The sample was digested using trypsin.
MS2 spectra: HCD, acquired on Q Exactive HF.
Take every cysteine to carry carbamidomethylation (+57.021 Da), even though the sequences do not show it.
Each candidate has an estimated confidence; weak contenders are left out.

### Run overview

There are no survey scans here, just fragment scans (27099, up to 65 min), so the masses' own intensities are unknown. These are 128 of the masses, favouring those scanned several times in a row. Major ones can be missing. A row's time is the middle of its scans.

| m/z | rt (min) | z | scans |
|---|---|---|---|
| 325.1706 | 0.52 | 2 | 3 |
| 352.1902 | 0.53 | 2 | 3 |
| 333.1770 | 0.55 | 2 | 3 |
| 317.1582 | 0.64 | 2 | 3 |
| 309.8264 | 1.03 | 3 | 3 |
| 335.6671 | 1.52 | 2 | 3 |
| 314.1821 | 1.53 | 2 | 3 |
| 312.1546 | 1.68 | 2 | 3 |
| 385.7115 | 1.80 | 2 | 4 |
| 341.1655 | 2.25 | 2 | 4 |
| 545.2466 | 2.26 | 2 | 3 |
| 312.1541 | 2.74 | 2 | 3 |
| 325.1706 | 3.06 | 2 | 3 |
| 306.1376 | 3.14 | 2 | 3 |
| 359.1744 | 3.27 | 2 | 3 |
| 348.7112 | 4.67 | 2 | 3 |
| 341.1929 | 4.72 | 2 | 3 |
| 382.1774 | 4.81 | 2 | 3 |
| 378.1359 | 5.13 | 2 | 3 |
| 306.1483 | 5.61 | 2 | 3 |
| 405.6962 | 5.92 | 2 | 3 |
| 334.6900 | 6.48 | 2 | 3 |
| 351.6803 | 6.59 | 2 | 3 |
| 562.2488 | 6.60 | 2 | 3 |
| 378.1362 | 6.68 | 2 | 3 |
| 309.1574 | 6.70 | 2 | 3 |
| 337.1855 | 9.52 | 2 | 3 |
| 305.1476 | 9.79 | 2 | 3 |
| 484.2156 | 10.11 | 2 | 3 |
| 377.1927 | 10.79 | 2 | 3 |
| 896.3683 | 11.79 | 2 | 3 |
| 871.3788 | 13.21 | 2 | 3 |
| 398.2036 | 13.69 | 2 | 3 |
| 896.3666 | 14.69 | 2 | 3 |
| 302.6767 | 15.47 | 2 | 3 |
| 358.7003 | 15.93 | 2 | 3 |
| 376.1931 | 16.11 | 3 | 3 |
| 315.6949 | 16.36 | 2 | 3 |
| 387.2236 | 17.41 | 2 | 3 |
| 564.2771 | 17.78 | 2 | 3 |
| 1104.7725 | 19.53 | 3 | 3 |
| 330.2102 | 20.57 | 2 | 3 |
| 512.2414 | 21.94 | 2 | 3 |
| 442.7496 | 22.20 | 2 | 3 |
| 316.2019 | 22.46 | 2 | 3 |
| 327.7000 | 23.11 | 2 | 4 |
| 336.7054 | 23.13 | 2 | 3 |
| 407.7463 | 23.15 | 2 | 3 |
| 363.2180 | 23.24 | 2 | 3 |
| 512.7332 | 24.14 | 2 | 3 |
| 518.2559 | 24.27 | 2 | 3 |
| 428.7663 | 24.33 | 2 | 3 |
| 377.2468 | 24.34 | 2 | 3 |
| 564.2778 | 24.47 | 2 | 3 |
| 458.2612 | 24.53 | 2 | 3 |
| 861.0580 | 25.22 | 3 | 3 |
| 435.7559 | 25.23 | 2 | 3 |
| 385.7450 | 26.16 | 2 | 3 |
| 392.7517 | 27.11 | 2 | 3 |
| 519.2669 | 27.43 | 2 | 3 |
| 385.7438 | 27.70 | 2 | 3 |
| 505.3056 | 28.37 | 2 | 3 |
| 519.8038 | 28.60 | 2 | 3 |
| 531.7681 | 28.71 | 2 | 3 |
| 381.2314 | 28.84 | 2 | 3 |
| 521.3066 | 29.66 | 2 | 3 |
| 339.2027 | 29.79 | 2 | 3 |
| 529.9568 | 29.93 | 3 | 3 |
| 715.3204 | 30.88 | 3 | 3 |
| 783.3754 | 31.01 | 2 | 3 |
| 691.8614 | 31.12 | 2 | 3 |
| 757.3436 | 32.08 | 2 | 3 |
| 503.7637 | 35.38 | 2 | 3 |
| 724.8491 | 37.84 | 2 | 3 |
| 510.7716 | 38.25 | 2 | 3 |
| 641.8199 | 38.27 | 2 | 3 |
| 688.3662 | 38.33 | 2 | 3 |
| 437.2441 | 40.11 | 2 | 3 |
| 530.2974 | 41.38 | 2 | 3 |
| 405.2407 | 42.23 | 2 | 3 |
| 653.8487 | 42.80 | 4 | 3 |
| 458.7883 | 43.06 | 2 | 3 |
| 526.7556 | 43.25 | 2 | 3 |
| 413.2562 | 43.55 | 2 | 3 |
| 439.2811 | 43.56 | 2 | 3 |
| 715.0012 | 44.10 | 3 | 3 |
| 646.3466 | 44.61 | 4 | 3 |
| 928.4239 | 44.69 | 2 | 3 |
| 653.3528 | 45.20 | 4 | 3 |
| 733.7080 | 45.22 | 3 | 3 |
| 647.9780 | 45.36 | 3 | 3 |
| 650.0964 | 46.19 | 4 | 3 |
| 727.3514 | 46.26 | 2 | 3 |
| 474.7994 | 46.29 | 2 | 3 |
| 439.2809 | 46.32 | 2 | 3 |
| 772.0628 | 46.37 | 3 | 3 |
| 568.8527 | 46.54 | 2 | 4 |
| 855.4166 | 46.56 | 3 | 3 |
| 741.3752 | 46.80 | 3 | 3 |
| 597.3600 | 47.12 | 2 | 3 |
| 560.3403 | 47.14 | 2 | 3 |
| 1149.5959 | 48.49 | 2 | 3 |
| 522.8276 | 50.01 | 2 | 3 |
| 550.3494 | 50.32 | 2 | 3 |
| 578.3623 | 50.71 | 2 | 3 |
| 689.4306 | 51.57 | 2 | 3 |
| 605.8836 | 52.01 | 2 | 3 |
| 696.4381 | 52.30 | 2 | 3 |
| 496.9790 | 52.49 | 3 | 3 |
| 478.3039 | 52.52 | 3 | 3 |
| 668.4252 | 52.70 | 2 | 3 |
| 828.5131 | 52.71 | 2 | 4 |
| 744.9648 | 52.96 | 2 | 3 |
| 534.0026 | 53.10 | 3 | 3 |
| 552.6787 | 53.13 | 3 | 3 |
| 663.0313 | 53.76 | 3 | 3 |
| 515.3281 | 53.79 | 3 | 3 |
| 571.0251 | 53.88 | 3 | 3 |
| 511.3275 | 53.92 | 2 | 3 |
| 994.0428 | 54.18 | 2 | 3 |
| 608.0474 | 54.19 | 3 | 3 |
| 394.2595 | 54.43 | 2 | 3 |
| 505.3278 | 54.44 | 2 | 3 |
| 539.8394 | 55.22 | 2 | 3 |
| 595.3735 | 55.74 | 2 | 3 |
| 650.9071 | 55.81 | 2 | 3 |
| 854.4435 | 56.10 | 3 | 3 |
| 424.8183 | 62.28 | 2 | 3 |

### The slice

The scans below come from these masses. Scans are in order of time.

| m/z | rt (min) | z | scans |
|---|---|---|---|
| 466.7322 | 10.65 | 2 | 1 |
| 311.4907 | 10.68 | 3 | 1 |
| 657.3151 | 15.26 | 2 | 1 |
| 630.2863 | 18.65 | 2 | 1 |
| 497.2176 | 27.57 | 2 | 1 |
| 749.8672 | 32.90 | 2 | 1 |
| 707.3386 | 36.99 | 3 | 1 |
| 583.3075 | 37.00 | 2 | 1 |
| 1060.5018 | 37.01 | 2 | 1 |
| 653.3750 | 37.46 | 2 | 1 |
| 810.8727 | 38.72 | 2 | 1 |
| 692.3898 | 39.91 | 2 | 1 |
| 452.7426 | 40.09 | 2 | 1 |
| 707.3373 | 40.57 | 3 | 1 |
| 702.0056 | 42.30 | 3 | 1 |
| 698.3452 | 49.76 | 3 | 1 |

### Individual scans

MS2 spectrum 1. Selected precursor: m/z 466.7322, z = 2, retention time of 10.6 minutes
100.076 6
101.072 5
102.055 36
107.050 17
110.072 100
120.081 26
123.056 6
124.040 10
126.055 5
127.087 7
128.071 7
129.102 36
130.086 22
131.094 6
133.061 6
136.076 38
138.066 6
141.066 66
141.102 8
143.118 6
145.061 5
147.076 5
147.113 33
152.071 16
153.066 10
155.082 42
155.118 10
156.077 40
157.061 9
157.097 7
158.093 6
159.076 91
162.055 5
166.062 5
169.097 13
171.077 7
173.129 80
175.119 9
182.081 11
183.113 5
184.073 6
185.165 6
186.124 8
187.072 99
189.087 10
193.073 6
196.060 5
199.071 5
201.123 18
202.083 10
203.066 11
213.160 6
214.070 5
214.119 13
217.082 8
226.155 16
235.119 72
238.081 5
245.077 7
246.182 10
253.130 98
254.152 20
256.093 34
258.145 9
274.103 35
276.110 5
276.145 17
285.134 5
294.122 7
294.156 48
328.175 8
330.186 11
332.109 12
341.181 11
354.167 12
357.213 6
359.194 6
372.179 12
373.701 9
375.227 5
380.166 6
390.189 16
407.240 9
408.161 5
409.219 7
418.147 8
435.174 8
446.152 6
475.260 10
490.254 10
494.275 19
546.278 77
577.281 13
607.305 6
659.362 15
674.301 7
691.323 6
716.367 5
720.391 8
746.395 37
Annotated peaks:
156.077,y(1)
253.130,y(2)
390.189,y(3)
546.278,y(5)
659.362,y(6)
330.186,y(6)^2
746.395,y(7)
373.701,y(7)^2
187.072,b(2)
274.103,b(3)
138.066,y(1)-18
235.119,y(2)-18
372.179,y(3)-18
256.093,b(3)-18
159.076,a(2)
258.145,internal SIG
294.156,internal GVH
357.213,internal SIGV
407.240,internal IGVH
102.055,imm(E)
110.072,imm(H)
Shortlist:
1. GESIGVHPH [secure, 99%]

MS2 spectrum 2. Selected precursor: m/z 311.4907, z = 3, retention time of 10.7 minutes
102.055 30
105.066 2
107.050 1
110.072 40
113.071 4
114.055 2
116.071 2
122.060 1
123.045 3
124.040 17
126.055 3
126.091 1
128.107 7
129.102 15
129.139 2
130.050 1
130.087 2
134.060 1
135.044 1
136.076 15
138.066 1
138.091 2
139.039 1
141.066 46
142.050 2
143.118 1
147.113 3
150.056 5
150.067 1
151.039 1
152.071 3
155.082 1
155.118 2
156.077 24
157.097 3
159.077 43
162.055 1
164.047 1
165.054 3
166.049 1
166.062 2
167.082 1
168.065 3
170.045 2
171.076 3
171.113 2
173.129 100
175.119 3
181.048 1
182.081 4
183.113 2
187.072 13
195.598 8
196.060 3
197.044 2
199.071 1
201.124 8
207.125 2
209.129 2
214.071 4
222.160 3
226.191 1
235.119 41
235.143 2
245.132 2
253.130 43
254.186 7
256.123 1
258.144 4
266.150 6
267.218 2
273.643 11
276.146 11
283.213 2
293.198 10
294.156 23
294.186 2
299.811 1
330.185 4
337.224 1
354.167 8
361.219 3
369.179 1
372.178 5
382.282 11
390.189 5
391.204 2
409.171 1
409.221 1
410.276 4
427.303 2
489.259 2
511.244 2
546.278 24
Same neutral mass as scan 1, at another charge and at about the same time. The peaks in common include that scan's b(2), y(1), y(2), y(3), y(5) and y(6)^2.
Annotated peaks:
156.077,y(1)
253.130,y(2)
390.189,y(3)
195.598,y(3)^2
489.259,y(4)
245.132,y(4)^2
546.278,y(5)
273.643,y(5)^2
330.185,y(6)^2
187.072,b(2)
138.066,y(1)-18
235.119,y(2)-18
372.178,y(3)-18
369.179,b(4)-18
159.077,a(2)
258.144,internal SIG
294.156,internal GVH
102.055,imm(E)
110.072,imm(H)
Shortlist:
1. GESIGVHPH [secure, 99%]

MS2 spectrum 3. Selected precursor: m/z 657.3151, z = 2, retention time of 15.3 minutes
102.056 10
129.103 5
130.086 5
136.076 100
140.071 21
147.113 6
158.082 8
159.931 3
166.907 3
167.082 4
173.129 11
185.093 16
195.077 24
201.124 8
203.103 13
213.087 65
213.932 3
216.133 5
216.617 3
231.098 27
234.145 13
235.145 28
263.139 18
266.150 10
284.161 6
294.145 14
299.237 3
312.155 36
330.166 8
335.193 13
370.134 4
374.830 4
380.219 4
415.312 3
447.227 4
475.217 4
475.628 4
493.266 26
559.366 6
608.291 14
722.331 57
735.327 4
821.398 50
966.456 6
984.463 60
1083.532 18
Annotated peaks:
147.113,y(1)
234.145,y(2)
335.193,y(3)
493.266,y(5)
608.291,y(6)
722.331,y(7)
821.398,y(8)
984.463,y(9)
1083.532,y(10)
231.098,b(2)
330.166,b(3)
129.103,y(1)-18
130.086,y(1)-17
216.133,y(2)-18
966.456,y(9)-18
213.087,b(2)-18
312.155,b(3)-18
475.217,b(4)-18
102.056,a(1)
203.103,a(2)
173.129,internal TV-28
201.124,internal TV
235.145,internal VY-28
263.139,internal VY
136.076,imm(Y)
Shortlist:
1. ETVYVNDGTTSK [secure, 99%]

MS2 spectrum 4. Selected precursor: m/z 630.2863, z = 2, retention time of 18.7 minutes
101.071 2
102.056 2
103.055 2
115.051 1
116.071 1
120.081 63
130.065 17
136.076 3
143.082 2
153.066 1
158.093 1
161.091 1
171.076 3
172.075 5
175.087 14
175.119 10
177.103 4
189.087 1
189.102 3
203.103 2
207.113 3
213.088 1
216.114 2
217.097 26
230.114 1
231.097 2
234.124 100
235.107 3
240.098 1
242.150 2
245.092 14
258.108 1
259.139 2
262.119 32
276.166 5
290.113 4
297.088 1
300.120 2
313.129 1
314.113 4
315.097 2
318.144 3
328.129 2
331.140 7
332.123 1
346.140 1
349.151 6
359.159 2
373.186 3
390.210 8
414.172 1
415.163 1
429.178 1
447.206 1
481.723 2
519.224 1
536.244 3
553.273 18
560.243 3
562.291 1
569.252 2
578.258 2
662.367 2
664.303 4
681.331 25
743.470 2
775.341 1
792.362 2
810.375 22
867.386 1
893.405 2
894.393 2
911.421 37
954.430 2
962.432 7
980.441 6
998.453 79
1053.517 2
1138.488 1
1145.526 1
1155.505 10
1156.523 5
Annotated peaks:
175.119,y(1)
276.166,y(2)
390.210,y(3)
553.273,y(4)
681.331,y(5)
810.375,y(6)
911.421,y(7)
998.453,y(8)
1145.526,y(9)
262.119,b(2)
349.151,b(3)
158.093,y(1)-17
259.139,y(2)-17
373.186,y(3)-17
536.244,y(4)-17
664.303,y(5)-17
792.362,y(6)-18
893.405,y(7)-18
894.393,y(7)-17
447.206,y(7)-18^2
980.441,y(8)-18
245.092,b(2)-17
331.140,b(3)-18
332.123,b(3)-17
234.124,a(2)
161.091,internal ST-28
171.076,internal ST-18
189.087,internal ST
203.103,internal TE-28
207.113,internal FS-28
213.088,internal TE-18
217.097,internal FS-18
230.114,internal EQ-28
231.097,internal TE
235.107,internal FS
240.098,internal EQ-18
258.108,internal EQ
359.159,internal TEQ
101.071,imm(Q)
102.056,imm(E)
120.081,imm(F)
136.076,imm(Y)
Shortlist:
1. NFSTEQYNTR [secure, 99%]

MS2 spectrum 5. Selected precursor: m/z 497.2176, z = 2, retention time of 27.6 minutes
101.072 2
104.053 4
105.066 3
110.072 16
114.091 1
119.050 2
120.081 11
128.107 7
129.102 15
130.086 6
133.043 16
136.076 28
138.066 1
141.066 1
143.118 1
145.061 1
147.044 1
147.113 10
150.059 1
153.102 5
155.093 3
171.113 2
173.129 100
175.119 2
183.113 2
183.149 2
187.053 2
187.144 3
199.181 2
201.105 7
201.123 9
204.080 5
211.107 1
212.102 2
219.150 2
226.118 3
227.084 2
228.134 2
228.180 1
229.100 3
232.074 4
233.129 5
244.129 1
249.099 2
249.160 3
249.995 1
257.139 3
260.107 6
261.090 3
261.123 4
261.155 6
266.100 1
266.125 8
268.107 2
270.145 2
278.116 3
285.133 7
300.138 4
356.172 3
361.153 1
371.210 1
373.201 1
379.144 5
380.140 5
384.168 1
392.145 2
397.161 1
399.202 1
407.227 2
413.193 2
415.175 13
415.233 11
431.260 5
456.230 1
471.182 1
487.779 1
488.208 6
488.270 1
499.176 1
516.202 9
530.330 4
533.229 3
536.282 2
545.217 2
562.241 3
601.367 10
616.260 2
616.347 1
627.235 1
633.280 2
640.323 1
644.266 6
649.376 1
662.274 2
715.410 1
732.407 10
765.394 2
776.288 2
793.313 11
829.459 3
Annotated peaks:
150.059,y(1)
278.116,y(2)
415.175,y(3)
562.241,y(4)
633.280,y(5)
793.313,y(6)
397.161,y(6)^2
201.123,b(2)
361.153,b(3)
260.107,y(2)-18
261.090,y(2)-17
545.217,y(4)-17
616.260,y(5)-17
776.288,y(6)-17
183.113,b(2)-18
173.129,a(2)
488.208,p-18^2
356.172,internal AFH
379.144,internal CAF
413.193,internal FHQ
516.202,internal CAFH
101.072,imm(Q)
104.053,imm(M)
110.072,imm(H)
120.081,imm(F)
133.043,imm(C(cam))
Shortlist:
1. SICAFHQM [probable, 85%]
2. something unlisted [outside chance, 15%]

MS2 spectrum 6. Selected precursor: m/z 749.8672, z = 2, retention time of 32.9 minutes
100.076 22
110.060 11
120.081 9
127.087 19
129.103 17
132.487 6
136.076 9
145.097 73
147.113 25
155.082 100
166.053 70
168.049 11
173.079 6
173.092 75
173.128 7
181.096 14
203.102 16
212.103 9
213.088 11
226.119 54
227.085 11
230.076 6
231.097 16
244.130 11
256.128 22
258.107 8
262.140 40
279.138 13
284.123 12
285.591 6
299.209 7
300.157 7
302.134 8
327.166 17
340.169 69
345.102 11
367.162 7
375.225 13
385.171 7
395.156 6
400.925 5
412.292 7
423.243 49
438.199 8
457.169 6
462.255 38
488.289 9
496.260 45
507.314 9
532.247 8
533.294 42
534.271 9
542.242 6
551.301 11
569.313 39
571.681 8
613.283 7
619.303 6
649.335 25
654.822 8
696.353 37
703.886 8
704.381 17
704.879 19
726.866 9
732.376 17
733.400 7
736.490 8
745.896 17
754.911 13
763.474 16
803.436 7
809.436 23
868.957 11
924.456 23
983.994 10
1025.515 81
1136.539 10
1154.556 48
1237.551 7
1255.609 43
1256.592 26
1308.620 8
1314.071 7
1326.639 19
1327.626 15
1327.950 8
Annotated peaks: nothing assigned
Shortlist: no peptide assigned

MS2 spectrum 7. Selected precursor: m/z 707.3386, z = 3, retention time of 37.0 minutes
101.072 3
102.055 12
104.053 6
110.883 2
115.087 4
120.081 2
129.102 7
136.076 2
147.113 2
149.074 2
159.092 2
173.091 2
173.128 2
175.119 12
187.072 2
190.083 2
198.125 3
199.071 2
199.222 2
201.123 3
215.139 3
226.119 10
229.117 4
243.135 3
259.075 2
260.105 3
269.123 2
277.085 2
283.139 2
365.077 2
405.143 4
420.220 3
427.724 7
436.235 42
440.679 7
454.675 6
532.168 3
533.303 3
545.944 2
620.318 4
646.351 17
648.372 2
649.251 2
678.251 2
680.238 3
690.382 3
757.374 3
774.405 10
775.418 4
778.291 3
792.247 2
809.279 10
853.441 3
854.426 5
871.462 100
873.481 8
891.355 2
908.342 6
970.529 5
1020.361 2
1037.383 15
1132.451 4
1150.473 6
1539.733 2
Annotated peaks:
175.119,y(1)
646.351,y(6)
774.405,y(7)
871.462,y(8)
436.235,y(8)^2
970.529,y(9)
680.238,b(6)
809.279,b(7)
908.342,b(8)
1037.383,b(9)
1150.473,b(10)
427.724,y(8)-17^2
533.303,y(10)-18^2
259.075,b(2)-17
532.168,b(5)-17
792.247,b(7)-17
1020.361,b(9)-17
187.072,internal GE
198.125,internal PQ-28
201.123,internal EV-28
215.139,internal TL
226.119,internal PQ
229.117,internal EV
243.135,internal EL
283.139,internal PQG
405.143,internal SGEM
101.072,imm(Q)
102.055,imm(E)
104.053,imm(M)
Shortlist:
1. M(ox)QSGEMEVELVPQGTLAER [uncertain, 60%]
2. MQSGEM(ox)EVELVPQGTLAER [outside chance, 35%]
Too few site-determining ions to place the modification firmly.

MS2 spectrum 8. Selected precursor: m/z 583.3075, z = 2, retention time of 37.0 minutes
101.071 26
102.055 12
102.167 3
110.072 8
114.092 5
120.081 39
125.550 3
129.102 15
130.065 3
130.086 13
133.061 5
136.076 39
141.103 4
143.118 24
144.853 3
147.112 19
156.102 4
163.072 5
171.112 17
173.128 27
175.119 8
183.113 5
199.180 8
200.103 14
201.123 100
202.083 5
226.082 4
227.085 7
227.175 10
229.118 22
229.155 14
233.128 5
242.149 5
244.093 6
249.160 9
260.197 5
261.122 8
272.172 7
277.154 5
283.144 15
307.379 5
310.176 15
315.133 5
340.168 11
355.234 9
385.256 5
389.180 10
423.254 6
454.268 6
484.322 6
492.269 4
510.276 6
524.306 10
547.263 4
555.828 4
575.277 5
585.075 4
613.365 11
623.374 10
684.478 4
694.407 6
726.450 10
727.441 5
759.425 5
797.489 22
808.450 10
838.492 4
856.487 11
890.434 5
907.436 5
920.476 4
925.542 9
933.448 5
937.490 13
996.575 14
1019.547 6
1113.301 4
Annotated peaks:
147.112,y(1)
310.176,y(2)
423.254,y(3)
524.306,y(4)
623.374,y(5)
694.407,y(6)
808.450,y(7)
937.490,y(8)
229.118,b(2)
129.102,y(1)-18
130.086,y(1)-17
920.476,y(8)-17
201.123,a(2)
102.055,imm(E)
136.076,imm(Y)
Shortlist:
1. DLENAVTLYK [secure, 99%]
Further peaks fit a co-eluting peptide: AVAQALEVIPR, charge 2, m/z 583.85; its peaks: b(2) 171.112, y(1) 175.119, b(3) 242.149, y(2) 272.172, y(3) 385.256, y(4) 484.322, y(5) 613.365, y(6) 726.450, y(7) 797.489, y(8) 925.542, y(9) 996.575

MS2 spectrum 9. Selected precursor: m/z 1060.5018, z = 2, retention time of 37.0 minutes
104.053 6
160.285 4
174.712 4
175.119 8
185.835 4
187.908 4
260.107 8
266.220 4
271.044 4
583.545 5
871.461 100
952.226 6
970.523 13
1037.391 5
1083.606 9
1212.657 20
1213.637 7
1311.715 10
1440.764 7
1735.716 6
Annotated peaks:
175.119,y(1)
871.461,y(8)
970.523,y(9)
1083.606,y(10)
1212.657,y(11)
1311.715,y(12)
1440.764,y(13)
260.107,b(2)
1037.391,b(9)
104.053,imm(M)
Shortlist:
1. MQSGEM(ox)EVELVPQGTLAER [probable, 85%]
2. M(ox)QSGEMEVELVPQGTLAER [outside chance, 5%]
Too few site-determining ions to place the modification firmly.

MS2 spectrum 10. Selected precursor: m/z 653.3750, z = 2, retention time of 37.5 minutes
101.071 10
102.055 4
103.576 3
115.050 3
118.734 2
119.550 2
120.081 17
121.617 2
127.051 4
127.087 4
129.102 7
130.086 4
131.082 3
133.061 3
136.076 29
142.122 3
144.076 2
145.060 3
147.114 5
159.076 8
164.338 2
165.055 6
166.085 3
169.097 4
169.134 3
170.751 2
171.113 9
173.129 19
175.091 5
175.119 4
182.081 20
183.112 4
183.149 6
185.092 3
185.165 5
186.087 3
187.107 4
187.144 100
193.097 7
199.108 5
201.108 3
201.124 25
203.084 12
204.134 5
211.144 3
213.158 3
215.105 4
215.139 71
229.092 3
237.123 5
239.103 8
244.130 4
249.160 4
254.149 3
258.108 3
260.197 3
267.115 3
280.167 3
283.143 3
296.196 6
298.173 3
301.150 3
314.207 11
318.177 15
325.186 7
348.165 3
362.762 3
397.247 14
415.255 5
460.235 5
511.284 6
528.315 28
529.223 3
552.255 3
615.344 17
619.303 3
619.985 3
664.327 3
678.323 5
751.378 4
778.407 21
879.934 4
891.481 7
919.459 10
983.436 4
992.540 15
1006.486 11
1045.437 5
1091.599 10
Annotated peaks:
147.114,y(1)
204.134,y(2)
318.177,y(3)
528.315,y(5)
615.344,y(6)
778.407,y(7)
992.540,y(9)
1091.599,y(10)
215.139,b(2)
314.207,b(3)
415.255,b(4)
129.102,y(1)-18
130.086,y(1)-17
187.107,y(2)-17
301.150,y(3)-17
511.284,y(5)-17
296.196,b(3)-18
397.247,b(4)-18
187.144,a(2)
173.129,internal VT-28
183.112,internal VT-18
183.149,internal PI-28
185.092,internal SP
185.165,internal IV-28
201.124,internal VT
211.144,internal PI
213.158,internal IV
280.167,internal SPI-18
298.173,internal SPI
325.186,internal PIN
136.076,imm(Y)
Shortlist:
1. TIVTIYSPINGK [secure, 99%]

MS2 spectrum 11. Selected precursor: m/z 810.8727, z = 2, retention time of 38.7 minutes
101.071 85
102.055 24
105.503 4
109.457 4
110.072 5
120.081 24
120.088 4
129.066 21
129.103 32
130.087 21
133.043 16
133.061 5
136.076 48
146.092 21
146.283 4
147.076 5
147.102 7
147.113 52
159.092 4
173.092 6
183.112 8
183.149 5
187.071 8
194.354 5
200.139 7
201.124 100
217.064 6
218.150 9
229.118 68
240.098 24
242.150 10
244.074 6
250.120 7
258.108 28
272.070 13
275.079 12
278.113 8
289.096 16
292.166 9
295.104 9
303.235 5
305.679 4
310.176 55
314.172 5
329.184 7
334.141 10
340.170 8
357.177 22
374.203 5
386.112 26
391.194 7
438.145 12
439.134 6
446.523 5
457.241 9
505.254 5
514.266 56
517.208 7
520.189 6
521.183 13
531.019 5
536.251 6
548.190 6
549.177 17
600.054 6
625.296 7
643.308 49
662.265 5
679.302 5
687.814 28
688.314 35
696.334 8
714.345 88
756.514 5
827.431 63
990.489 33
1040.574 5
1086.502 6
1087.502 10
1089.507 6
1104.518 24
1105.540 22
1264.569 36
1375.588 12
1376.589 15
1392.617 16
Annotated peaks:
147.113,y(1)
310.176,y(2)
457.241,y(3)
514.266,y(4)
643.308,y(5)
714.345,y(6)
827.431,y(7)
990.489,y(8)
1264.569,y(10)
1392.617,y(11)
229.118,b(2)
357.177,b(3)
517.208,b(4)
129.103,y(1)-18
130.087,y(1)-17
292.166,y(2)-18
625.296,y(5)-18
696.334,y(6)-18
1087.502,y(9)-17
1375.588,y(11)-17
687.814,y(11)-18^2
201.124,a(2)
329.184,a(3)
187.071,internal EG
240.098,internal EQ-18
250.120,internal NY-28
258.108,internal EQ
275.079,internal CN
278.113,internal NY
289.096,internal QC
314.172,internal LAE
334.141,internal EGF
438.145,internal CNY
101.071,imm(Q)
102.055,imm(E)
120.081,imm(F)
133.043,imm(C(cam))
136.076,imm(Y)
688.314,y(11)-18^2+i
1376.589,y(11)-17+i
Shortlist:
1. VEQCNYLAEGFYK [secure, 99%]

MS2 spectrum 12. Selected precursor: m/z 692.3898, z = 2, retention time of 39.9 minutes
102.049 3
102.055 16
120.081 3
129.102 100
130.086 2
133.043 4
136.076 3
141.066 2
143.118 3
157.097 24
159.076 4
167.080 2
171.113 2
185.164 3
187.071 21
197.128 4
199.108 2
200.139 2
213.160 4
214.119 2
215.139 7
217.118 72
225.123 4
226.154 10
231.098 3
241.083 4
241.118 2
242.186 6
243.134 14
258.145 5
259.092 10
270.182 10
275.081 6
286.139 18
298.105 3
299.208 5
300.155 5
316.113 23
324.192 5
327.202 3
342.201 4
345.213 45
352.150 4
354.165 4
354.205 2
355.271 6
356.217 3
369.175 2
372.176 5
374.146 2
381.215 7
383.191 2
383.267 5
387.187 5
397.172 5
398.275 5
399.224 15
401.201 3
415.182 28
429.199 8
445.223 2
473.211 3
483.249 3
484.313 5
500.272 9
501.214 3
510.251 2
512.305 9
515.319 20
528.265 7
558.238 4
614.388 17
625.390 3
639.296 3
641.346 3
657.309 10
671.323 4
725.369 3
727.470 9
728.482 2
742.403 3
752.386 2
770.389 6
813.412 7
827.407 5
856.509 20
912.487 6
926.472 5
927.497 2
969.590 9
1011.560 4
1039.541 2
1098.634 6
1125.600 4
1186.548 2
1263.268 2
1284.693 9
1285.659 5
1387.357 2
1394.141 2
Annotated peaks:
217.118,y(2)
345.213,y(3)
515.319,y(5)
614.388,y(6)
727.470,y(7)
856.509,y(8)
969.590,y(9)
1098.634,y(10)
1284.693,y(12)
157.097,b(2)
286.139,b(3)
415.182,b(4)
528.265,b(5)
657.309,b(6)
770.389,b(7)
926.472,b(9)
102.055,y(1)-18
199.108,y(2)-18
327.202,y(3)-18
397.172,b(4)-18
510.251,b(5)-18
639.296,b(6)-18
752.386,b(7)-18
129.102,a(2)
258.145,a(3)
387.187,a(4)
500.272,a(5)
143.118,internal GI-28
159.076,internal GE-28
171.113,internal GI
185.164,internal IV-28
187.071,internal GE
213.160,internal IV
215.139,internal EI-28
225.123,internal EI-18
226.154,internal KP
231.098,internal EE-28
241.083,internal EE-18
242.186,internal IK
243.134,internal EI
259.092,internal EE
270.182,internal IVG
298.105,internal GEE-18
299.208,internal GIK
316.113,internal GEE
324.192,internal EIV-18
342.201,internal EIV
354.165,internal EEI-18
356.217,internal IEI
372.176,internal EEI
383.267,internal IVGI
398.275,internal VGIK
399.224,internal EIVG
429.199,internal GEEI
Shortlist:
1. VGEEIEIVGIKPT [secure, 99%]

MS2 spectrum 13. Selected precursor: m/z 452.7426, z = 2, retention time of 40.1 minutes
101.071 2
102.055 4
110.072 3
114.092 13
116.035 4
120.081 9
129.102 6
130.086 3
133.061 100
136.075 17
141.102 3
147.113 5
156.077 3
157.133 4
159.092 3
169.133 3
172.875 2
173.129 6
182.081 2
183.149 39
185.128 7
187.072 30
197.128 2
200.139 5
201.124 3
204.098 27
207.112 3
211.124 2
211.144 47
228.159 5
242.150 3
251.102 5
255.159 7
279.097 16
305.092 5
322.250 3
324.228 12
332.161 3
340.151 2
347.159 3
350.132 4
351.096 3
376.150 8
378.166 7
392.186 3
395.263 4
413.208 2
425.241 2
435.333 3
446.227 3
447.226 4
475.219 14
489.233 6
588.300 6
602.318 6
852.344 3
Annotated peaks:
133.061,y(1)
204.098,y(2)
279.097,b(2)
378.166,b(3)
475.219,b(4)
588.300,b(5)
116.035,y(1)-17
187.072,y(2)-17
251.102,a(2)
447.226,a(4)
157.133,internal IA-28
169.133,internal VP-28
183.149,internal PI-28
185.128,internal IA
197.128,internal VP
211.144,internal PI
324.228,internal PII
395.263,internal PIIA
425.241,internal DVPI
136.075,imm(Y)
Shortlist:
1. YDVPIIAN [secure, 99%]

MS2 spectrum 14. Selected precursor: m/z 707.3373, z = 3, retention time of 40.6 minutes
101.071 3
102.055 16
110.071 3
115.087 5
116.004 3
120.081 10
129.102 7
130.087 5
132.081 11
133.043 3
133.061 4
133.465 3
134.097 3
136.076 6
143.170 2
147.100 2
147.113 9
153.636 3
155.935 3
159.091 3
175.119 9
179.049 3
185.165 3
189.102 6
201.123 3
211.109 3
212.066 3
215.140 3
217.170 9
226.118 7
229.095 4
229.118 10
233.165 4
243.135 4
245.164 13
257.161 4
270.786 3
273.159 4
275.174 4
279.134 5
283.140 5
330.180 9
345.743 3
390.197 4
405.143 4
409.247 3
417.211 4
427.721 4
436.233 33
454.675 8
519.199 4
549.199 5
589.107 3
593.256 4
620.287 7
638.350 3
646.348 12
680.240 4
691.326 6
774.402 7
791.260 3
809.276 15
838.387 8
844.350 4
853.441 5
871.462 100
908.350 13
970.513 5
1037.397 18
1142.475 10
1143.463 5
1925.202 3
The same neutral mass as scan 9, in a different charge state, but 4 min later. A modification may sit on another residue here, which would move the fragments between the two sites. The peaks in common include scan 9's b(9), y(1), y(8) and y(9).
Annotated peaks:
175.119,y(1)
646.348,y(6)
774.402,y(7)
871.462,y(8)
436.233,y(8)^2
970.513,y(9)
549.199,b(5)
680.240,b(6)
809.276,b(7)
908.350,b(8)
1037.397,b(9)
853.441,y(8)-18
427.721,y(8)-17^2
791.260,b(7)-18
844.350,b(8)-64
201.123,internal EV-28
211.109,internal EV-18
215.140,internal TL
226.118,internal PQ
229.118,internal EV
243.135,internal EL
283.140,internal PQG
405.143,internal SGEM
101.071,imm(Q)
102.055,imm(E)
Shortlist:
1. M(ox)QSGEMEVELVPQGTLAER [secure, 98%]

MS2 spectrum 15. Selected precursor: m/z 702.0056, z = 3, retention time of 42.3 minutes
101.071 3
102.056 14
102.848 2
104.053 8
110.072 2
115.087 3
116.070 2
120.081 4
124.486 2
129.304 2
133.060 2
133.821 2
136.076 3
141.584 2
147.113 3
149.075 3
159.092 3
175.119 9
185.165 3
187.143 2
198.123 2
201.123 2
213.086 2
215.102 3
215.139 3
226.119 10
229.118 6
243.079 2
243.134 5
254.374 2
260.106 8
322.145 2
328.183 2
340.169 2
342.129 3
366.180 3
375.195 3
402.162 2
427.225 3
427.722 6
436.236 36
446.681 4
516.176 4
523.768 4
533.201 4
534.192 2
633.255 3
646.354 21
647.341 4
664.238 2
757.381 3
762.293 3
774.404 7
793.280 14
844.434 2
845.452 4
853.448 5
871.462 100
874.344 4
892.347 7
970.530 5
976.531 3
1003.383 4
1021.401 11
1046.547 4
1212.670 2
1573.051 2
Relative to scan 9, the neutral mass is about 15.99 Da lighter. Shared peaks include scan 9's b(2), y(1), y(8), y(9) and y(11). Shifted by that mass: scan 9's b(9) to 1021.401.
Annotated peaks:
175.119,y(1)
375.195,y(3)
646.354,y(6)
774.404,y(7)
871.462,y(8)
436.236,y(8)^2
970.530,y(9)
1212.670,y(11)
260.106,b(2)
533.201,b(5)
664.238,b(6)
793.280,b(7)
892.347,b(8)
1021.401,b(9)
757.381,y(7)-17
853.448,y(8)-18
427.225,y(8)-18^2
427.722,y(8)-17^2
243.079,b(2)-17
516.176,b(5)-17
874.344,b(8)-18
1003.383,b(9)-18
187.143,internal TL-28
198.123,internal PQ-28
201.123,internal EV-28
215.139,internal TL
226.119,internal PQ
229.118,internal EV
243.134,internal EL
402.162,internal QSGE
101.071,imm(Q)
102.056,imm(E)
104.053,imm(M)
Shortlist:
1. MQSGEMEVELVPQGTLAER [secure, 99%]

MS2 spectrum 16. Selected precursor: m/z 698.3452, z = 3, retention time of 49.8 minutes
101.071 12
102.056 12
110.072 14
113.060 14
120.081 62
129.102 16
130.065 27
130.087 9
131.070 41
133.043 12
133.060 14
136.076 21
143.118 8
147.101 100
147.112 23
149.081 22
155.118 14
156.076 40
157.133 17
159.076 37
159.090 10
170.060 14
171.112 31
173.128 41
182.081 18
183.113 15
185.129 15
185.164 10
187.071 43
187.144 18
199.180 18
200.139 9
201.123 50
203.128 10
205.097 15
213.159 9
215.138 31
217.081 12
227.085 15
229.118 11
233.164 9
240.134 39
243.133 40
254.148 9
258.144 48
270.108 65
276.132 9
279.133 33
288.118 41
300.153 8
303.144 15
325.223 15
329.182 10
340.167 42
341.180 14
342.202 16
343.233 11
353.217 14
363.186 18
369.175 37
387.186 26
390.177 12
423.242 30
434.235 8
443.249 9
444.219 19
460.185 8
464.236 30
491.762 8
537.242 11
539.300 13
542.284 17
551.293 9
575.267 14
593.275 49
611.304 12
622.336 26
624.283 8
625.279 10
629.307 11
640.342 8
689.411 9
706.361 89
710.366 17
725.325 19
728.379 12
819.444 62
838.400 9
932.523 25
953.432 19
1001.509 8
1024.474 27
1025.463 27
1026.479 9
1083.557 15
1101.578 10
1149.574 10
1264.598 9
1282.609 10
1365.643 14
Annotated peaks:
147.112,y(1)
363.186,y(3)
464.236,y(4)
593.275,y(5)
706.361,y(6)
819.444,y(7)
932.523,y(8)
1149.574,y(10)
1264.598,y(11)
1365.643,y(12)
187.071,b(2)
288.118,b(3)
387.186,b(4)
629.307,b(6)
728.379,b(7)
129.102,y(1)-18
130.087,y(1)-17
258.144,y(2)-18
575.267,y(5)-18
624.283,y(11)-17^2
270.108,b(3)-18
369.175,b(4)-18
611.304,b(6)-18
710.366,b(7)-18
159.076,a(2)
342.202,internal VLE
443.249,internal TVLE
102.056,imm(E)
133.043,imm(C(cam))
Shortlist:
1. DATVLEVTDGCLLIETSEK [probable, 90%]

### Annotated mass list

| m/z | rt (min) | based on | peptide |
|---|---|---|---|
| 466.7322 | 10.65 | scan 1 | GESIGVHPH |
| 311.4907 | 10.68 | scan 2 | GESIGVHPH |
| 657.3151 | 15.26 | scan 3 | ETVYVNDGTTSK |
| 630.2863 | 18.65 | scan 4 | NFSTEQYNTR |
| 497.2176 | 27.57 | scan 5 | SICAFHQM |
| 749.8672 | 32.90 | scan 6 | unknown |
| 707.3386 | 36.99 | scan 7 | M(ox)QSGEMEVELVPQGTLAER (site uncertain) |
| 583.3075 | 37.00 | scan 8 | DLENAVTLYK |
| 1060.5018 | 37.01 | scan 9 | MQSGEM(ox)EVELVPQGTLAER (site uncertain) |
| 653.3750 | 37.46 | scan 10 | TIVTIYSPINGK |
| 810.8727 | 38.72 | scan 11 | VEQCNYLAEGFYK |
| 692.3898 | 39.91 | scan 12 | VGEEIEIVGIKPT |
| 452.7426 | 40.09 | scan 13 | YDVPIIAN |
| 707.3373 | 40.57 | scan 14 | M(ox)QSGEMEVELVPQGTLAER |
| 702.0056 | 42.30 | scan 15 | MQSGEMEVELVPQGTLAER |
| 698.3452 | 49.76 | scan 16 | DATVLEVTDGCLLIETSEK |